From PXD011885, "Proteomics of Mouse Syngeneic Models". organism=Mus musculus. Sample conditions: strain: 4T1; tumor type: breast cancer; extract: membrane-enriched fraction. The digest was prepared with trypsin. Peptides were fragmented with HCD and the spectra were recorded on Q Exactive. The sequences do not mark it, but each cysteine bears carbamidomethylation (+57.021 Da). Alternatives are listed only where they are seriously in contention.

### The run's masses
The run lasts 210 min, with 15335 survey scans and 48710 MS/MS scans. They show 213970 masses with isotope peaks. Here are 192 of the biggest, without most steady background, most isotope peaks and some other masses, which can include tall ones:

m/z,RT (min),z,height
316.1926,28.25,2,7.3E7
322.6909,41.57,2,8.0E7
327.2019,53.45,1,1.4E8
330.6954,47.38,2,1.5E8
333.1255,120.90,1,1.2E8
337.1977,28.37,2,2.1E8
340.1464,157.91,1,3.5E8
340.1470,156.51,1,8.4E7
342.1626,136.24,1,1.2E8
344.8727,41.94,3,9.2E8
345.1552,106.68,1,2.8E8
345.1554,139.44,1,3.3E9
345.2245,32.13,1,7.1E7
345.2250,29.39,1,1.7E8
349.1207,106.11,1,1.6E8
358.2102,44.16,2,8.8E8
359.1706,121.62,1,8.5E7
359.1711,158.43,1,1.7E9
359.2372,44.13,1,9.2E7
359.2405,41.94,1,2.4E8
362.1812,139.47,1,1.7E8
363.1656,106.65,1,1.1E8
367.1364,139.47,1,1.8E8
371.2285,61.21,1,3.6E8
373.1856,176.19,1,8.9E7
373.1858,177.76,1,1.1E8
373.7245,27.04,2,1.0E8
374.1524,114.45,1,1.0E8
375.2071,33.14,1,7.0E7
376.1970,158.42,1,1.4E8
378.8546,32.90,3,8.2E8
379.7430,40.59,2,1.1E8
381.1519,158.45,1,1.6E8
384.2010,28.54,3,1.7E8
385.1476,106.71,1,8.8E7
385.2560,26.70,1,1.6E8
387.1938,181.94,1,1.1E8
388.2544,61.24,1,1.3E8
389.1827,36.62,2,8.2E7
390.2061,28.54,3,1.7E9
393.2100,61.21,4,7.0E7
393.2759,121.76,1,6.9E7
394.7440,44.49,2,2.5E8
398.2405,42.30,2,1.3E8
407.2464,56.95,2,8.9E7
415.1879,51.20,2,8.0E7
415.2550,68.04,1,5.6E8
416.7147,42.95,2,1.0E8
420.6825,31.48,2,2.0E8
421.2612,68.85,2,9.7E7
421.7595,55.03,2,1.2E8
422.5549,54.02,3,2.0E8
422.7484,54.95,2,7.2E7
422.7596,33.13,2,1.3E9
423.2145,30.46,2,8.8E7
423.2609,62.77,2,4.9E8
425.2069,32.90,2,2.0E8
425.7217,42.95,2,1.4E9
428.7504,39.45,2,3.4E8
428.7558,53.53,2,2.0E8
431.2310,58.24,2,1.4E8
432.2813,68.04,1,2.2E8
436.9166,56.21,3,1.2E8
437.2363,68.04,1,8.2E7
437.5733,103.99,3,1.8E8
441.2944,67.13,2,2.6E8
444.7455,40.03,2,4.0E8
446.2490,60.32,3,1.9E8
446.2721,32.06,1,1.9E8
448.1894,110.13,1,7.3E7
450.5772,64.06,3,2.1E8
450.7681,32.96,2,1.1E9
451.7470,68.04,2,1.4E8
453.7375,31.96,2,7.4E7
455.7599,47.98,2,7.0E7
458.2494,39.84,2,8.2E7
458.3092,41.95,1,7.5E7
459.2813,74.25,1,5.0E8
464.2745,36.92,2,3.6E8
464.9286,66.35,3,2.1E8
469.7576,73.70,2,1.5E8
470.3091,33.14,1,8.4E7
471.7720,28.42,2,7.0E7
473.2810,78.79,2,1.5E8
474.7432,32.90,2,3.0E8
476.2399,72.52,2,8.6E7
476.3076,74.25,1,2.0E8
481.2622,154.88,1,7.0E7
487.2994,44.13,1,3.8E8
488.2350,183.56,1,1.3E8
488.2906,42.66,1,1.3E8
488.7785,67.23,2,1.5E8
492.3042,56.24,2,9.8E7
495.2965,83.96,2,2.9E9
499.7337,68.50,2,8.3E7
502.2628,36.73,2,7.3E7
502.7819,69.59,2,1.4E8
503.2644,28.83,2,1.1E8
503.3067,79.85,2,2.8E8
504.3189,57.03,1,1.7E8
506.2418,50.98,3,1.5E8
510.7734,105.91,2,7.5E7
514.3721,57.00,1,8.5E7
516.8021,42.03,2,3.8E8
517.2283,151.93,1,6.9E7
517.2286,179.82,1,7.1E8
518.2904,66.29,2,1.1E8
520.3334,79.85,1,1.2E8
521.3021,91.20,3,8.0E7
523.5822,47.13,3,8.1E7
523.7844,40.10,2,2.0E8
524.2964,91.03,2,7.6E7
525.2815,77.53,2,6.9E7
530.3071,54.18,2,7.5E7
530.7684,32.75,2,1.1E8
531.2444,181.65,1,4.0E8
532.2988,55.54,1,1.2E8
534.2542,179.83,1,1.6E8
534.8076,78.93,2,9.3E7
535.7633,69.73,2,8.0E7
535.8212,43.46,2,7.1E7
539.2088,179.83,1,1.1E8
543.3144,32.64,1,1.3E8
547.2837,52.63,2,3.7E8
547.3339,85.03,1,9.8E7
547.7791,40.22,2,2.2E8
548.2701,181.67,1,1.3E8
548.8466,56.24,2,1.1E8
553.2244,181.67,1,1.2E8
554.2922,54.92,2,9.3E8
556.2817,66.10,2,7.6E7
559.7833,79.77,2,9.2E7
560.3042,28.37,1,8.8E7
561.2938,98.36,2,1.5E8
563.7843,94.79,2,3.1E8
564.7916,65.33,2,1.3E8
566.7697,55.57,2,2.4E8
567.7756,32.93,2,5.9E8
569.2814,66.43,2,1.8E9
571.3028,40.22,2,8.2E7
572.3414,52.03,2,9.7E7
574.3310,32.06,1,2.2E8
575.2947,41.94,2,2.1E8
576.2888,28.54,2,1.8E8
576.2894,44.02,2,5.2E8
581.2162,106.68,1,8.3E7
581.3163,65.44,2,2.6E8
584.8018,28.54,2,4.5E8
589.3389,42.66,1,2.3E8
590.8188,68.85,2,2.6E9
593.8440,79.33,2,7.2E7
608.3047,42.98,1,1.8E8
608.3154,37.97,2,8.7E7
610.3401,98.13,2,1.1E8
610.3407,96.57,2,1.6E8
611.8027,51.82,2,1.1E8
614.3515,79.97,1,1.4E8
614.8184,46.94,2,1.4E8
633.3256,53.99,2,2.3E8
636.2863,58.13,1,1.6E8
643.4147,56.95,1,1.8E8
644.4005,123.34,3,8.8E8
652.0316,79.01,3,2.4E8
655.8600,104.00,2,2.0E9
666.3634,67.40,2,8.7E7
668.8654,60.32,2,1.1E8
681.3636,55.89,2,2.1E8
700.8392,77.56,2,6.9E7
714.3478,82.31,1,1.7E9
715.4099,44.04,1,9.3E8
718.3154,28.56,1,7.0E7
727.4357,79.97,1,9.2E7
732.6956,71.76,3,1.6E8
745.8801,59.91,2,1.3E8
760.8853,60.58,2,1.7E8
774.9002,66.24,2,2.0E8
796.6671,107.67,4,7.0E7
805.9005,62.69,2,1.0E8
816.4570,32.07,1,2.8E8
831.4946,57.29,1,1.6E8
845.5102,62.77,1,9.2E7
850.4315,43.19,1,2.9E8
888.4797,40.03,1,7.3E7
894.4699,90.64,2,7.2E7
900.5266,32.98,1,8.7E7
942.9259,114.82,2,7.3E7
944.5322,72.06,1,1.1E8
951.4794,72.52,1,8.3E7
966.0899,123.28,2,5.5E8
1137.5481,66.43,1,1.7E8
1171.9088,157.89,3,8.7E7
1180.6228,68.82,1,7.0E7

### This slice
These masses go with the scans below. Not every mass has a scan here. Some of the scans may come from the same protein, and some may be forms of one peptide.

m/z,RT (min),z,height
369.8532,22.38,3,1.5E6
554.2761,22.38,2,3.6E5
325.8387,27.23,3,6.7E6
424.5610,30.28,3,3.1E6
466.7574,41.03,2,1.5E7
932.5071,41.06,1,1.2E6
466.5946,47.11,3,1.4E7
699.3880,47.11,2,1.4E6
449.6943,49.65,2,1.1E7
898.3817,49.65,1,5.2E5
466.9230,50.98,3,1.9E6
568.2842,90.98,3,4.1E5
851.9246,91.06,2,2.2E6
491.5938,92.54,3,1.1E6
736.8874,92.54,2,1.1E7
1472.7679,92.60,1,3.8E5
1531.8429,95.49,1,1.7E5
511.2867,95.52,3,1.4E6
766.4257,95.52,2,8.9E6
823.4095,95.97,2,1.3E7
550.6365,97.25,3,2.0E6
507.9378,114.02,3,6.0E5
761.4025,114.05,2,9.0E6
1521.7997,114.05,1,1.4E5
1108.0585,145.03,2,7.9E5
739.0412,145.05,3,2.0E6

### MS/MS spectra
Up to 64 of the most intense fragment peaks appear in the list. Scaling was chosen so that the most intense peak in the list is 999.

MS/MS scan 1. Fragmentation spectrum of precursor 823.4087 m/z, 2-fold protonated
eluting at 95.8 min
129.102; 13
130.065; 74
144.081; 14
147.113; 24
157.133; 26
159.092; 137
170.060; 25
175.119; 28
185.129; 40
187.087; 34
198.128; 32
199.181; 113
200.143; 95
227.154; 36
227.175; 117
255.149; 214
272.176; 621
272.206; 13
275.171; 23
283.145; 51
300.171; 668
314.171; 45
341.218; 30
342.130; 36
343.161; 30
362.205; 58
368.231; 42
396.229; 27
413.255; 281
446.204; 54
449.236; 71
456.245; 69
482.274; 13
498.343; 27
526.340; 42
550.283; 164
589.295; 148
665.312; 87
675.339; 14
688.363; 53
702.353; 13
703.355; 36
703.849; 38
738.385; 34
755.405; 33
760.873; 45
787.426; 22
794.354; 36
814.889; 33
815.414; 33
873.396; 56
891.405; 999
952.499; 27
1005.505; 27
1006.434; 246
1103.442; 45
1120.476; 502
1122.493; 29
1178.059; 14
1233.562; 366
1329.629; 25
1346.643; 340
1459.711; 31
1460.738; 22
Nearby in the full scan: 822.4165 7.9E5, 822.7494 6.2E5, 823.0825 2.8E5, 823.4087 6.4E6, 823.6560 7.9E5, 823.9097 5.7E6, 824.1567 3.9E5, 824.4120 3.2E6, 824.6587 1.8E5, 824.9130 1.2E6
Best hit: WLLLNDPEDTSSGAK (0.99)
Protein: Myoferlin (Myof, Q69ZN7)
Fragment ions: 891.405 [y9], 300.171 [b2], 272.176 [a2], 1120.476 [y11], 1233.562 [y12], 1346.643 [y13], 413.255 [b3], 1006.434 [y10], 550.283 [y6], 159.092 [imm. W], 227.175 [internal LL], 199.181 [internal LL-CO], 665.312 [y7], 449.236 [y5], 456.245 [internal LLND], 362.205 [y4], 873.396 [y9-H2O], 446.204 [y9²⁺], 1103.442 [y11-NH3], 526.340 [b4], 342.130 [internal DPE], 794.354 [y8], 738.385 [b6-NH3], 814.889 [prec-NH3²⁺], 755.405 [b6], 343.161 [internal LND], 341.218 [internal LLN], 498.343 [a4], 1329.629 [y13-NH3], 147.113 [y1], 275.171 [y3], 129.102 [y1-H2O]

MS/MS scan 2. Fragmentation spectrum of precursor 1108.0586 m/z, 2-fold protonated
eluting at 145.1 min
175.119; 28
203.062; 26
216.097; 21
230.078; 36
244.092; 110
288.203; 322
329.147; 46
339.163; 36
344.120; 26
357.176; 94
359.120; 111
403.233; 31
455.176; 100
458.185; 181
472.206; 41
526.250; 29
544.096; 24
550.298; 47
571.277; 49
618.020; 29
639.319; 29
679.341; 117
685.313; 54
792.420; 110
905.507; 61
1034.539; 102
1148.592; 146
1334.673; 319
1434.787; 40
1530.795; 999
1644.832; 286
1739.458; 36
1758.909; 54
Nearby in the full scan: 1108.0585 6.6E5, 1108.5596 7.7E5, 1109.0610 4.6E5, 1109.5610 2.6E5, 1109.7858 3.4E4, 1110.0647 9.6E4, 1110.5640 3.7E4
Best hit: VDNELNPVWNEILEFDLR (0.99)
Protein: Myoferlin (Myof, Q69ZN7)
Fragment ions: 1530.795 [y12], 288.203 [y2], 1334.673 [y10], 1644.832 [y13], 458.185 [b4], 1148.592 [y9], 679.341 [y5], 359.120 [internal DNE], 792.420 [y6], 244.092 [internal NE], 1034.539 [y8], 357.176 [internal NEL], 905.507 [y7], 685.313 [b6], 571.277 [b5], 550.298 [y4], 329.147 [b3], 472.206 [internal DNEL], 339.163 [internal NEL-H2O], 230.078 [internal DN], 403.233 [y3], 175.119 [y1], 216.097 [internal NE-CO]

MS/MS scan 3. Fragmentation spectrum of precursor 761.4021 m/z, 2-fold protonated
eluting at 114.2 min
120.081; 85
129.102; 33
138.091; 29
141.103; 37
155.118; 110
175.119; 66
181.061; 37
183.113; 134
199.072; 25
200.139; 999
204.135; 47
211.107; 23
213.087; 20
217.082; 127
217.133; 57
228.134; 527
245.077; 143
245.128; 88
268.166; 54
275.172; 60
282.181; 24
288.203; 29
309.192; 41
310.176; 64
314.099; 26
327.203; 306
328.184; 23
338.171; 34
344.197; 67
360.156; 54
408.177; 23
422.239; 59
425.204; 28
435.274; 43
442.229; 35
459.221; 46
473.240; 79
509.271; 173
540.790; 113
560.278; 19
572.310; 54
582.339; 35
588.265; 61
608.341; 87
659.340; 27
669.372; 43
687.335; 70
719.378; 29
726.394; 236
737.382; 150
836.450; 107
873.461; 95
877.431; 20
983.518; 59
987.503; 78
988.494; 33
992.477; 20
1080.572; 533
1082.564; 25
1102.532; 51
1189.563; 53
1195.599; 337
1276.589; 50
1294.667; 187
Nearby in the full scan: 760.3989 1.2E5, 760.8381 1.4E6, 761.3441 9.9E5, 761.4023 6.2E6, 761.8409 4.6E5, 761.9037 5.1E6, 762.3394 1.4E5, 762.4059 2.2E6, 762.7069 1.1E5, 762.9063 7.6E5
Best hit: NLVDPFVEVSFAGK (0.99)
Protein: Myoferlin (Myof, Q69ZN7) (or a close relative)
Fragment ions: 200.139 [a2], 1080.572 [y10], 228.134 [b2], 1195.599 [y11], 327.203 [b3], 1294.667 [y12], 509.271 [y5], 737.382 [y7], 540.790 [y10²⁺], 836.450 [y8], 245.128 [internal PF], 608.341 [y6], 120.081 [imm. F], 473.240 [internal PFVE], 344.197 [internal PFV], 310.176 [b3-NH3], 275.172 [y3], 422.239 [y4], 983.518 [y9], 217.133 [internal PF-CO], 572.310 [internal PFVEV], 360.156 [internal DPF], 204.135 [y2], 459.221 [internal VDPF], 309.192 [b3-H2O], 442.229 [b4], 129.102 [y1-H2O], 719.378 [y7-H2O], 425.204 [b4-NH3], 659.340 [internal PFVEVS], 211.107 [b2-NH3], 328.184 [internal LVD], 213.087 [internal DP]

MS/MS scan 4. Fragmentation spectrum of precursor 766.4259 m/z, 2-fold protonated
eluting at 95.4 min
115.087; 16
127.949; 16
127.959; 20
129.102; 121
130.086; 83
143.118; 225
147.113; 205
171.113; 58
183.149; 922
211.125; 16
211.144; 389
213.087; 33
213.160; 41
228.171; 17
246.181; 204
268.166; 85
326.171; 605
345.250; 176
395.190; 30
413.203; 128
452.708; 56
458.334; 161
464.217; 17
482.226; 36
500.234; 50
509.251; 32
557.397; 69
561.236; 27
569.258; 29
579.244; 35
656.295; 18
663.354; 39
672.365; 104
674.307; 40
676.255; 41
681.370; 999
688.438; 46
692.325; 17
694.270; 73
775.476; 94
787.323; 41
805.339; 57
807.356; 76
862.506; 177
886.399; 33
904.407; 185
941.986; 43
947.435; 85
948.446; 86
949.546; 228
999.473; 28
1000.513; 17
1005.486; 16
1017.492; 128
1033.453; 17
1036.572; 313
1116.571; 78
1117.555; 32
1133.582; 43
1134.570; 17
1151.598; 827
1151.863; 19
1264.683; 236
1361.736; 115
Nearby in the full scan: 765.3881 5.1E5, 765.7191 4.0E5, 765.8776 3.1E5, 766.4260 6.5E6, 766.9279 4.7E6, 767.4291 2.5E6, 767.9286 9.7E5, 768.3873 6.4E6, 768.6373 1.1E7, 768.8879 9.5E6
Best hit: GIPLDSSSSMVIVVK (0.99)
Protein: a variant or close relative of Myoferlin (Myof, Q69ZN7)
Fragment ions: 681.370 [y13²⁺], 183.149 [internal IP-CO], 1151.598 [y11], 326.171 [internal PLD], 211.144 [internal IP], 1036.572 [y10], 1264.683 [y12], 949.546 [y9], 143.118 [a2], 147.113 [y1], 246.181 [y2], 862.506 [y8], 345.250 [y3], 458.334 [y4], 413.203 [internal PLDS], 129.102 [y1-H2O], 1361.736 [y13], 672.365 [y13-H2O²⁺], 775.476 [y7], 268.166 [b3], 130.086 [y1-NH3], 557.397 [y5], 171.113 [b2], 500.234 [internal PLDSS], 688.438 [y6], 1133.582 [y11-H2O], 213.160 [internal VI], 1134.570 [y11-NH3], 228.171 [y2-H2O]

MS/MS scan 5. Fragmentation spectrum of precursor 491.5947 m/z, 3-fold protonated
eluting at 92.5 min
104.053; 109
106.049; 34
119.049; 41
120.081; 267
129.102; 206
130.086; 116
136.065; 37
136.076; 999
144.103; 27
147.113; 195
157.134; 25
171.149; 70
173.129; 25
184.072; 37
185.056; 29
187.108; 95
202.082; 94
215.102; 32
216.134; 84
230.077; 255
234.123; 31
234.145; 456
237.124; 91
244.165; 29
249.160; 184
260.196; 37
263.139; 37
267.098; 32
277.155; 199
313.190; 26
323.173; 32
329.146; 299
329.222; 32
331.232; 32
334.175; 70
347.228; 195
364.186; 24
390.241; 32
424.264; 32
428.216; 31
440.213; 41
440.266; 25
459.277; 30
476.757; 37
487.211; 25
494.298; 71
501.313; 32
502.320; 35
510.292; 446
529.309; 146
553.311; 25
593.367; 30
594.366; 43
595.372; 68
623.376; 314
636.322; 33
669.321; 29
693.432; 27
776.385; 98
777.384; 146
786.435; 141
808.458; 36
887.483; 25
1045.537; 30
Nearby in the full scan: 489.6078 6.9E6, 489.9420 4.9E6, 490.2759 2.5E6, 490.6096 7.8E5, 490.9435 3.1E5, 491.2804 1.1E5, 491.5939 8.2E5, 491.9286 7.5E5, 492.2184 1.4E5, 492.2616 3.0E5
Best hit: NDVVGTTYLYLSK (0.99)
Protein: Myoferlin (Myof, Q69ZN7)
Fragment ions: 136.076 [imm. Y], 234.145 [y2], 510.292 [y4], 623.376 [y5], 329.146 [b3], 230.077 [b2], 129.102 [y1-H2O], 277.155 [internal YL], 147.113 [y1], 347.228 [y3], 249.160 [internal YL-CO], 786.435 [y6], 130.086 [y1-NH3], 187.108 [internal DV-CO], 202.082 [a2], 216.134 [y2-H2O], 215.102 [internal DV], 390.241 [internal LYL], 428.216 [b4], 669.321 [b7-H2O], 887.483 [y7], 364.186 [internal YLS]

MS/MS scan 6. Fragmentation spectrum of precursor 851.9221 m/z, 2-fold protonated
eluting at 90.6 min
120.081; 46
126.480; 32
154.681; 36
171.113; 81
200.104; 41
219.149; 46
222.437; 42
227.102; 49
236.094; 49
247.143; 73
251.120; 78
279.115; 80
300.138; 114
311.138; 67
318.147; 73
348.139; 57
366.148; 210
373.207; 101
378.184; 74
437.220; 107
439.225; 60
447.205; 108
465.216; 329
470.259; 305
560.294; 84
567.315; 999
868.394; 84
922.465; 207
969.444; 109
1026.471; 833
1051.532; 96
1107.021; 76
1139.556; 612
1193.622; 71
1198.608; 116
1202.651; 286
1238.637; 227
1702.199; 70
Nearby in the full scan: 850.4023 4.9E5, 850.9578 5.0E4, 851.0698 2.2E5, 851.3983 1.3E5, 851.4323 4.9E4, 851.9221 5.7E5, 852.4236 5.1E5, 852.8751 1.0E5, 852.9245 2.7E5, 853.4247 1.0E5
Best hit: VSMFVLGTGDEPPPEK (0.99)
Protein: Myoferlin (Myof, Q69ZN7)
Fragment ions: 567.315 [y5], 1026.471 [y10], 1139.556 [y11], 465.216 [b4], 470.259 [y4], 1238.637 [y12], 366.148 [internal SMF], 300.138 [b3-H2O], 969.444 [y9], 447.205 [b4-H2O], 437.220 [a4], 373.207 [y3], 868.394 [y8], 171.113 [internal LG], 279.115 [internal MF], 251.120 [internal MF-CO], 378.184 [internal MFV], 247.143 [internal FV], 318.147 [b3], 348.139 [internal SMF-H2O], 227.102 [internal EP], 219.149 [internal FV-CO], 120.081 [imm. F]

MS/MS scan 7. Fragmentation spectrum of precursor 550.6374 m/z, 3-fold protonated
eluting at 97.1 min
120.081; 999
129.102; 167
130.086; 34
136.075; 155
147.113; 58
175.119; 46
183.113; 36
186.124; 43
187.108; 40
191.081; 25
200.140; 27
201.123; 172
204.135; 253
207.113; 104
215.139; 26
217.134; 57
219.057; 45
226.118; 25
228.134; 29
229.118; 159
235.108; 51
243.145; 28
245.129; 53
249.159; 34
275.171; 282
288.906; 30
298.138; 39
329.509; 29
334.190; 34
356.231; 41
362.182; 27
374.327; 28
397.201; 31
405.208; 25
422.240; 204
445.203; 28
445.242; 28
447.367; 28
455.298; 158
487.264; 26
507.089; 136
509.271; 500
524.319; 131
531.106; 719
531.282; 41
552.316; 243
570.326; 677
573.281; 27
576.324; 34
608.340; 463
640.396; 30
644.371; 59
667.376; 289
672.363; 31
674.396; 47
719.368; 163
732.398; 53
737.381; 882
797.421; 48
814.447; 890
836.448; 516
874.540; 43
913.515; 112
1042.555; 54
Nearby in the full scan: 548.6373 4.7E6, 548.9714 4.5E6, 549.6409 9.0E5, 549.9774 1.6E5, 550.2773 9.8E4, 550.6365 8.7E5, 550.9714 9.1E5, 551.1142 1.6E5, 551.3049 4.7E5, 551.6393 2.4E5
Relative to scan 3, this peptide measures about 128.10 Da heavier. The peaks in common include scan 3's y2, y3, y4, y5, y6, y7 and y8. Shifted by that mass: that scan's b2 to 356.231 (b3 here), b3 to 455.298 (b4 here), b4 to 570.326 (b5 here).
Best hit: KNLVDPFVEVSFAGK (0.99)
Protein: Myoferlin (Myof, Q69ZN7) (or a close relative)
Fragment ions: 120.081 [imm. F], 814.447 [b7], 737.381 [y7], 570.326 [b5], 836.448 [y8], 509.271 [y5], 608.340 [y6], 667.376 [b6], 275.171 [y3], 204.135 [y2], 552.316 [b5-H2O], 422.240 [y4], 201.123 [internal VE-CO], 129.102 [y1-H2O], 719.368 [y7-H2O], 229.118 [internal VE], 455.298 [b4], 913.515 [b8], 207.113 [internal SF-CO], 147.113 [y1], 217.134 [internal PF-CO], 1042.555 [b9], 245.129 [internal PF], 235.108 [internal SF], 797.421 [b7-NH3], 186.124 [y2-H2O], 356.231 [b3], 187.108 [y2-NH3], 130.086 [y1-NH3], 334.190 [b6²⁺], 228.134 [internal NL], 243.145 [b2], 200.140 [internal NL-CO], 226.118 [b2-NH3]

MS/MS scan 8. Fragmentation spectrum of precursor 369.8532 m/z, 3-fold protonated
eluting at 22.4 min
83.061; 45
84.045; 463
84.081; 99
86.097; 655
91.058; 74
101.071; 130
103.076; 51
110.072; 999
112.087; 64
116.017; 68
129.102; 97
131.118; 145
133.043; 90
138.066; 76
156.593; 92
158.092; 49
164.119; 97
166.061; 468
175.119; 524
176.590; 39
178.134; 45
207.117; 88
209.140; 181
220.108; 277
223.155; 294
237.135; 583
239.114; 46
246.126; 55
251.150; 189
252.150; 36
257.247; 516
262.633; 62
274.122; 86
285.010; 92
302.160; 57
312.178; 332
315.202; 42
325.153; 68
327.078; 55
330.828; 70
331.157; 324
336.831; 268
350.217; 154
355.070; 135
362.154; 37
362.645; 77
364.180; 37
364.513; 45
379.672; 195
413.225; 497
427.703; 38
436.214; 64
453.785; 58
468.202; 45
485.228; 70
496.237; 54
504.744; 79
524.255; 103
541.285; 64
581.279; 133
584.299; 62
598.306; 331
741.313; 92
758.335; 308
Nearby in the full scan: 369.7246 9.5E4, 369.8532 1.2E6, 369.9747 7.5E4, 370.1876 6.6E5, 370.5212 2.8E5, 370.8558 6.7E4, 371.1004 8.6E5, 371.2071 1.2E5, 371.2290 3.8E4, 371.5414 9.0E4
Best hit: VHICGQTHR (0.90)
Protein: Myoferlin (Myof, Q69ZN7)
Fragment ions: 110.072 [imm. H], 86.097 [imm. L/I], 237.135 [b2], 175.119 [y1], 413.225 [y3], 84.045 [imm. Q-NH3], 312.178 [y2], 598.306 [y5], 758.335 [y6], 223.155 [internal HI-CO], 336.831 [y8³⁺], 379.672 [y6²⁺], 251.150 [internal HI], 209.140 [a2], 350.217 [b3], 581.279 [y5-NH3], 101.071 [imm. Q], 524.255 [y4-NH3], 741.313 [y6-NH3], 156.593 [y2²⁺], 133.043 [imm. C(cam)], 207.117 [y3²⁺], 274.122 [internal IC], 504.744 [y8²⁺], 436.214 [y7²⁺], 541.285 [y4], 112.087 [imm. R-NH3], 262.633 [y4-NH3²⁺], 246.126 [internal IC-CO], 158.092 [y1-NH3], 239.114 [internal TH], 364.513 [prec-NH3³⁺ 13C], 468.202 [internal HICG], 427.703 [y7-NH3²⁺], 364.180 [prec-NH3³⁺]

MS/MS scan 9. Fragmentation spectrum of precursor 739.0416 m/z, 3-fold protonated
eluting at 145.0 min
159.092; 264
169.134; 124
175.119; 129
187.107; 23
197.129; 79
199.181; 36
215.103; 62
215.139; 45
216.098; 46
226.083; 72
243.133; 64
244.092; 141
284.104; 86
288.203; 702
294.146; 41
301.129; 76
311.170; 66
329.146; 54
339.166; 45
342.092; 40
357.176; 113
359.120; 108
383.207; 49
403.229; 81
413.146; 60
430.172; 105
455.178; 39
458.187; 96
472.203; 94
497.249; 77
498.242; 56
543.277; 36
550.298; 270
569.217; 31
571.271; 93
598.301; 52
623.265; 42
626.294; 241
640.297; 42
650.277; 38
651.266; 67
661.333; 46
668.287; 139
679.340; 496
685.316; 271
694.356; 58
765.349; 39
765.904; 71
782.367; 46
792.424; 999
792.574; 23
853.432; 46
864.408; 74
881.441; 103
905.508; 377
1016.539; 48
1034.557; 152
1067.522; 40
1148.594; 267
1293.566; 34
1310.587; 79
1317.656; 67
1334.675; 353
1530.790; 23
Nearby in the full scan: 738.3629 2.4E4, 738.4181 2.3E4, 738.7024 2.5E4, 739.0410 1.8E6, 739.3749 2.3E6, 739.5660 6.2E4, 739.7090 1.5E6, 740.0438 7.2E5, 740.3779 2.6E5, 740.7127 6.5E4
Same neutral mass as scan 2, at another charge and at about the same time. Shared peaks include that scan's y4, y5, y6, y7, y8, y9, y10 and y12.
Best hit: VDNELNPVWNEILEFDLR (0.99)
Protein: Myoferlin (Myof, Q69ZN7)
Fragment ions: 792.424 [y6], 288.203 [y2], 679.340 [y5], 905.508 [y7], 1334.675 [y10], 685.316 [b6], 550.298 [y4], 1148.594 [y9], 159.092 [imm. W], 626.294 [internal PVWNE], 1034.557 [y8], 244.092 [internal NE], 668.287 [b6-NH3], 175.119 [y1], 169.134 [internal PV-CO], 357.176 [internal NEL], 359.120 [internal DNE], 430.172 [internal WNE], 881.441 [b8], 458.187 [b4], 472.203 [internal DNEL], 571.271 [b5], 403.229 [y3], 197.129 [internal PV], 497.249 [internal NPVW], 301.129 [internal WN], 864.408 [b8-NH3], 226.083 [internal NE-H2O], 765.904 [y12²⁺], 1317.656 [y10-NH3], 311.170 [internal NPV], 243.133 [internal EL], 215.103 [b2], 329.146 [b3], 383.207 [internal PVW], 1016.539 [y8-H2O], 216.098 [internal NE-CO], 782.367 [b7], 661.333 [y5-H2O], 215.139 [internal EL-CO], 339.166 [internal NEL-H2O], 1067.522 [b9], 765.349 [b7-NH3], 543.277 [a5], 1293.566 [b11-NH3], 1530.790 [y12], 187.107 [a2]

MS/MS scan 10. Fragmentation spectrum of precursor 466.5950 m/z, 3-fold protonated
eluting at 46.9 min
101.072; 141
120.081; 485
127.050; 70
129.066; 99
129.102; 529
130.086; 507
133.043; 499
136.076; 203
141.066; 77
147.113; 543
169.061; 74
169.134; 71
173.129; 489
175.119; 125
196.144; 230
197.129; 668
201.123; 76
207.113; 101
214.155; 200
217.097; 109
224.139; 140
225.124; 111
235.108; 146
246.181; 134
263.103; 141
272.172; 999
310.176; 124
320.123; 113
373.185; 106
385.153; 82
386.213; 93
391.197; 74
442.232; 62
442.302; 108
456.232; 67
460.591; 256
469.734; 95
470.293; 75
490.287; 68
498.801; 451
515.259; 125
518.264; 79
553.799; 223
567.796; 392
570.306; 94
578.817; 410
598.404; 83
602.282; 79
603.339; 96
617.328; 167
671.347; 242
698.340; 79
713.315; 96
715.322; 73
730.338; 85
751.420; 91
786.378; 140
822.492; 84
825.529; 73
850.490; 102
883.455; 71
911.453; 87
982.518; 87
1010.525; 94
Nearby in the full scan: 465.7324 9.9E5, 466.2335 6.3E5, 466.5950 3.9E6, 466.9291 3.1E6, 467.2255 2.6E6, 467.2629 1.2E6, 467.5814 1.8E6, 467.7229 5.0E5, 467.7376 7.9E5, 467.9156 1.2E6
Best hit: QLCGNNIRPVVK (0.99)
Protein: Myoferlin (Myof, Q69ZN7)
Fragment ions: 147.113 [y1], 129.102 [y1-H2O], 130.086 [y1-NH3], 133.043 [imm. C(cam)], 173.129 [y3²⁺], 498.801 [y9²⁺], 578.817 [y10²⁺], 567.796 [b10-H2O²⁺], 460.591 [prec-H2O³⁺], 214.155 [a2], 617.328 [b11-H2O²⁺], 101.072 [a1], 224.139 [b2-H2O], 246.181 [y2], 225.124 [b2-NH3], 442.302 [y4], 469.734 [b8-H2O²⁺], 570.306 [y10-NH3²⁺], 386.213 [y10³⁺], 598.404 [y5], 385.153 [b3-NH3], 518.264 [b9-H2O²⁺], 470.293 [y8²⁺], 825.529 [y7], 490.287 [y9-NH3²⁺]

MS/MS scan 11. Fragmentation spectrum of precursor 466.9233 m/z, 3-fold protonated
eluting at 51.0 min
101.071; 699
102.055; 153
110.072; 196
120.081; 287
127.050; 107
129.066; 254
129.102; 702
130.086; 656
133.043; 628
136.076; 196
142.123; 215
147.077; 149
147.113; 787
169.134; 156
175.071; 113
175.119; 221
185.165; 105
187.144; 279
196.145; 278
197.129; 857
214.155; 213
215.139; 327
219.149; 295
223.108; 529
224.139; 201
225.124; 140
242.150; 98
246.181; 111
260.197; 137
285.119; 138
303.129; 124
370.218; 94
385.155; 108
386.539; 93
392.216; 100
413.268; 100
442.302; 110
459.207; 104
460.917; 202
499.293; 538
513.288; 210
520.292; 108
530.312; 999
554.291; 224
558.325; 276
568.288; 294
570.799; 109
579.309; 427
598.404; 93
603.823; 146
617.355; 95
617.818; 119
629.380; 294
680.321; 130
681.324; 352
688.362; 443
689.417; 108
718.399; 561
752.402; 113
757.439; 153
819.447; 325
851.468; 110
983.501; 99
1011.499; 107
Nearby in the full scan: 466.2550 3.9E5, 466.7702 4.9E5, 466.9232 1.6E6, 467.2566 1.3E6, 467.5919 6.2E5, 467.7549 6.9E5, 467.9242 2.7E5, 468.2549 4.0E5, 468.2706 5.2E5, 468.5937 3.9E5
Relative to scan 10, this peptide measures about 0.98 Da heavier. The peaks in common include scan 10's y1, y2, y4 and y5. Shifted by that mass, divided by the ion's charge: scan 10's y9²⁺ to 499.293, y10²⁺ to 579.309, y10³⁺ to 386.539.
Best hit: QLCGN[+0.9840]NIRPVVK (0.95)
Protein: Myoferlin (Myof, Q69ZN7)
Fragment ions: 147.113 [y1], 129.102 [y1-H2O], 101.071 [a1], 130.086 [y1-NH3], 133.043 [imm. C(cam)], 499.293 [y9²⁺], 579.309 [y10²⁺], 568.288 [b10-H2O²⁺], 214.155 [a2], 460.917 [prec-H2O³⁺], 224.139 [b2-H2O], 225.124 [b2-NH3], 617.818 [b11-H2O²⁺], 246.181 [y2], 442.302 [y4], 570.799 [y10-NH3²⁺], 385.155 [b3-NH3], 459.207 [b4], 413.268 [y7²⁺], 242.150 [b2], 386.539 [y10³⁺], 598.404 [y5]

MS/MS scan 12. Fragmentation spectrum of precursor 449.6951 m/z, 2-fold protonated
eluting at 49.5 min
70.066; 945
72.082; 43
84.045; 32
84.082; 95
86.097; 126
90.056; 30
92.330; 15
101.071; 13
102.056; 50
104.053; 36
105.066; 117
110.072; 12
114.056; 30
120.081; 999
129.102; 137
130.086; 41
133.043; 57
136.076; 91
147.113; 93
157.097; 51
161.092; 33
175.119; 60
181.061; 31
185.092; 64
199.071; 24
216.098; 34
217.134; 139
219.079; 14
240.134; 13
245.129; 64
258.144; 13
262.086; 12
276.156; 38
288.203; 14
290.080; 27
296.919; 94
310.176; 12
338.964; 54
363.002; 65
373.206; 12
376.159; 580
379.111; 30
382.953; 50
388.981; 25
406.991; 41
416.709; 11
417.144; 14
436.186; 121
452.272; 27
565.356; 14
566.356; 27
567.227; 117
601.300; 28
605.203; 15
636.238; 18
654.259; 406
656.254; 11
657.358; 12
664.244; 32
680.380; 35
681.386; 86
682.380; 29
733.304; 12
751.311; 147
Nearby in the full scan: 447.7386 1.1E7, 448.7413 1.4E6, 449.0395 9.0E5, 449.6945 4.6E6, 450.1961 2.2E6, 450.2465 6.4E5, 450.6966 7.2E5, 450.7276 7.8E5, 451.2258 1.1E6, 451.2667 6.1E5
Best hit: FPSMCEK (0.99)
Protein: Myoferlin (Myof, Q69ZN7) (or a close relative)
Fragment ions: 120.081 [imm. F], 70.066 [imm. P], 376.159 [y6²⁺], 654.259 [y5], 751.311 [y6], 217.134 [a2], 129.102 [y1-H2O], 436.186 [y3], 567.227 [y4], 84.082 [imm. K-NH3], 147.113 [y1], 185.092 [internal PS], 245.129 [b2], 133.043 [imm. C(cam)], 157.097 [internal PS-CO], 102.056 [imm. E], 130.086 [y1-NH3], 276.156 [y2], 104.053 [imm. M], 84.045 [imm. E-H2O], 379.111 [internal SMC], 290.080 [internal CE], 605.203 [internal PSMCE], 219.079 [internal SM], 258.144 [y2-H2O], 733.304 [y6-H2O], 262.086 [internal CE-CO]

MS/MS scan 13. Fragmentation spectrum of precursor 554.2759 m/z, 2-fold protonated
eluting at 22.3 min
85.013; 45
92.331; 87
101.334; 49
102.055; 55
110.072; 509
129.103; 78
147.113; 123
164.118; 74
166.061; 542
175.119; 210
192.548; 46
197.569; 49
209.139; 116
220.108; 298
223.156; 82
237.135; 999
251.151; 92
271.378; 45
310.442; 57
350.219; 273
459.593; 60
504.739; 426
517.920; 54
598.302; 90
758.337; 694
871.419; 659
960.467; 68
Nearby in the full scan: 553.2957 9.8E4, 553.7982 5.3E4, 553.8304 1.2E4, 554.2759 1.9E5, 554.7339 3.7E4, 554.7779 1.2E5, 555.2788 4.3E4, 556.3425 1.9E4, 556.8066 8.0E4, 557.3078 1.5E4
Same neutral mass as scan 8, in a different charge state and at about the same time. Recurring here: that scan's b2, b3, y1, y5, y6 and y8²⁺.
Best hit: VHICGQTHR (0.90)
Protein: Myoferlin (Myof, Q69ZN7)
Fragment ions: 237.135 [b2], 758.337 [y6], 871.419 [y7], 110.072 [imm. H], 504.739 [y8²⁺], 350.219 [b3], 175.119 [y1], 209.139 [a2], 251.151 [internal HI], 598.302 [y5], 223.156 [internal HI-CO]

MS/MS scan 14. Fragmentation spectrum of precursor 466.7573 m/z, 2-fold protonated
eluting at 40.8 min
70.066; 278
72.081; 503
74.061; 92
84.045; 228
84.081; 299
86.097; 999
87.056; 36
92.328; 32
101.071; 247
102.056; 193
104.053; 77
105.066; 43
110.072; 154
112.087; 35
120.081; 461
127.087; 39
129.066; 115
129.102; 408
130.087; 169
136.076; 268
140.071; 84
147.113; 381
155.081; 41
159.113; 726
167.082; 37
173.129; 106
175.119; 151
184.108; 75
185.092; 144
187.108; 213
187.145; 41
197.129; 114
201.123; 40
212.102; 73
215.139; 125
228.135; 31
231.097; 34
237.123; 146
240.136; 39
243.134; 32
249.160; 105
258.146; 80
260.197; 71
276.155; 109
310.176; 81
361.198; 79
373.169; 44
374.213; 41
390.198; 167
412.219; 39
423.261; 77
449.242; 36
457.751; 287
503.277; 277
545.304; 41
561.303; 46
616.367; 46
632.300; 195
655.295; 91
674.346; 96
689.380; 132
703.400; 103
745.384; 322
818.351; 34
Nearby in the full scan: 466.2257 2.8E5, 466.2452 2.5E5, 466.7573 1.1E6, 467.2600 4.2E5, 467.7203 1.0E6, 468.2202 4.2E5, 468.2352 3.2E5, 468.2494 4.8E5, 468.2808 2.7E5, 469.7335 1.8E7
Best hit: QTSLLNEK (0.99)
Protein: Myoferlin (Myof, Q69ZN7)
Fragment ions: 86.097 [imm. L/I], 129.102 [y1-H2O], 147.113 [y1], 84.081 [imm. K-NH3], 457.751 [prec-H2O²⁺], 101.071 [a1], 84.045 [imm. E-H2O], 102.056 [imm. E], 130.087 [y1-NH3], 390.198 [y3], 276.155 [y2], 703.400 [y6], 74.061 [imm. T], 258.146 [y2-H2O], 212.102 [b2-H2O], 616.367 [y5], 373.169 [y3-NH3], 412.219 [b4-H2O], 87.056 [imm. N]

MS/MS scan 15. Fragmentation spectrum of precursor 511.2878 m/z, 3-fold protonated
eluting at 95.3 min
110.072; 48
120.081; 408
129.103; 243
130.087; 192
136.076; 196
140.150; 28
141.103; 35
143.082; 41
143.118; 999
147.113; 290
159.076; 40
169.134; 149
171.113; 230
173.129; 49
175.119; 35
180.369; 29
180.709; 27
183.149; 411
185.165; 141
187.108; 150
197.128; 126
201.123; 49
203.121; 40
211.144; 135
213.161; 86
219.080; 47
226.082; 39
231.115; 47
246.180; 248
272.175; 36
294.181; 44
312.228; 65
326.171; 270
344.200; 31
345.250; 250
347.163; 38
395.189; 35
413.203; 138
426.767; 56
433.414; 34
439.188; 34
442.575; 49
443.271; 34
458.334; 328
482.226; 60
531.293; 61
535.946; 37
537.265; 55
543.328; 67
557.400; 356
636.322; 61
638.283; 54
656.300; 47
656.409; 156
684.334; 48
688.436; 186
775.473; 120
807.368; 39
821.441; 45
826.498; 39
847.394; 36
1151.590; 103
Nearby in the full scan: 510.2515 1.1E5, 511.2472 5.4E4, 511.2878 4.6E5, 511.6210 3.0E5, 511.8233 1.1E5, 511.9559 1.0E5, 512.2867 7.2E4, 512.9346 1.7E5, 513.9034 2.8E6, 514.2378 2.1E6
The same neutral mass as scan 4, at another charge and at about the same time. Recurring here: that scan's y1, y2, y3, y4, y5, y6, y7 and y11.
Best hit: GIPLDSSSSMVIVVK (0.99)
Protein: a variant or close relative of Myoferlin (Myof, Q69ZN7)
Fragment ions: 143.118 [a2], 183.149 [internal IP-CO], 557.400 [y5], 458.334 [y4], 147.113 [y1], 326.171 [internal PLD], 345.250 [y3], 246.180 [y2], 129.103 [y1-H2O], 171.113 [b2], 130.087 [y1-NH3], 688.436 [y6], 185.165 [internal VI-CO], 413.203 [internal PLDS], 211.144 [internal IP], 775.473 [y7], 1151.590 [y11], 213.161 [internal VI], 312.228 [internal VIV], 173.129 [y3²⁺], 219.080 [internal SM], 231.115 [internal MV], 203.121 [internal MV-CO], 443.271 [internal MVIV], 344.200 [internal MVI]

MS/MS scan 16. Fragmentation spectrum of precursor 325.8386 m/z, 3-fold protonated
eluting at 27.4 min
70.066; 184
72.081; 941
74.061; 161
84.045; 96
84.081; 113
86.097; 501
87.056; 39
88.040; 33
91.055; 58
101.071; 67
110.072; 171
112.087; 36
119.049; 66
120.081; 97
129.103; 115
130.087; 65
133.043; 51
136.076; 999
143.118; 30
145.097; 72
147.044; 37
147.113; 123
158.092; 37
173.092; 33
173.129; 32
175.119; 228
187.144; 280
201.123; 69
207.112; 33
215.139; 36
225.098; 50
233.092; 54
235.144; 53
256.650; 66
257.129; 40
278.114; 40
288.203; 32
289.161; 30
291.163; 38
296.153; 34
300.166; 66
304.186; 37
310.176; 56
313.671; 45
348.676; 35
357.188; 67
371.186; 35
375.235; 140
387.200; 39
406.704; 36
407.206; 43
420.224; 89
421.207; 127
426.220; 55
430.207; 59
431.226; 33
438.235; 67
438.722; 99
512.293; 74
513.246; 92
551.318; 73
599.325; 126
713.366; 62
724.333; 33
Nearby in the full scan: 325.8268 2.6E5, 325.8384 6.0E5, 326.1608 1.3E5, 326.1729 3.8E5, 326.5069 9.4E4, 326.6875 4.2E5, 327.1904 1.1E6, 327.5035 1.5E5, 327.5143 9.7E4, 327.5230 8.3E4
Best hit: VYNSHSLR (0.99)
Protein: Myoferlin (Myof, Q69ZN7)
Fragment ions: 136.076 [imm. Y], 72.081 [imm. V], 86.097 [imm. L/I], 175.119 [y1], 110.072 [imm. H], 375.235 [y3], 599.325 [y5], 438.722 [y7²⁺], 512.293 [y4], 201.123 [internal SL], 357.188 [y6²⁺], 256.650 [y4²⁺], 300.166 [y5²⁺], 713.366 [y6], 430.207 [y7-NH3²⁺], 235.144 [a2], 225.098 [internal SH], 278.114 [internal YN], 87.056 [imm. N], 291.163 [y5-H2O²⁺], 158.092 [y1-NH3], 112.087 [imm. R-NH3], 348.676 [y6-NH3²⁺], 173.129 [internal SL-CO], 288.203 [y2]

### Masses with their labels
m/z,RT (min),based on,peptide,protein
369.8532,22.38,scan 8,VHICGQTHR,Myof
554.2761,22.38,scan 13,VHICGQTHR,Myof
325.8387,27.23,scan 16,VYNSHSLR,Myof
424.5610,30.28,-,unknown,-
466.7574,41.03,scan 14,QTSLLNEK,Myof
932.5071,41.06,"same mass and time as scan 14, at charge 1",QTSLLNEK,Myof
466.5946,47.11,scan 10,QLCGNNIRPVVK,Myof
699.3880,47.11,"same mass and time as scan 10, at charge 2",QLCGNNIRPVVK,Myof
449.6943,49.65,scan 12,FPSMCEK,Myof (or a close relative)
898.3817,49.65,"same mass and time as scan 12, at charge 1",FPSMCEK,Myof (or a close relative)
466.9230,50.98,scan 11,QLCGN[+0.9840]NIRPVVK,Myof
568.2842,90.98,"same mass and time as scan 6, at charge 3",VSMFVLGTGDEPPPEK,Myof
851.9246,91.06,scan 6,VSMFVLGTGDEPPPEK,Myof
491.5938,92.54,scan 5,NDVVGTTYLYLSK,Myof
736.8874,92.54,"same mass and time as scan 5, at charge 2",NDVVGTTYLYLSK,Myof
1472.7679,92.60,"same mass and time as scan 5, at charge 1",NDVVGTTYLYLSK,Myof
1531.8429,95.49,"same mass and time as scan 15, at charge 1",GIPLDSSSSMVIVVK,a variant or close relative of Myof
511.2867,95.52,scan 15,GIPLDSSSSMVIVVK,a variant or close relative of Myof
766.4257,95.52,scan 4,GIPLDSSSSMVIVVK,a variant or close relative of Myof
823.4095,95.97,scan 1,WLLLNDPEDTSSGAK,Myof
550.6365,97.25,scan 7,KNLVDPFVEVSFAGK,Myof (or a close relative)
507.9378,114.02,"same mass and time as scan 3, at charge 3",NLVDPFVEVSFAGK,Myof (or a close relative)
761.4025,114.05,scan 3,NLVDPFVEVSFAGK,Myof (or a close relative)
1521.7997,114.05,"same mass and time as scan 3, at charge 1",NLVDPFVEVSFAGK,Myof (or a close relative)
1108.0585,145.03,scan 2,VDNELNPVWNEILEFDLR,Myof
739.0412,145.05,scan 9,VDNELNPVWNEILEFDLR,Myof

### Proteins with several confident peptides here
- Scans 1, 2, 3, 4, 5, 6, 7, 8, 9, 10, 11, 12, 13, 14, 15 and 16: 12 peptides of Myoferlin (Myof, Q69ZN7) or of its close relatives.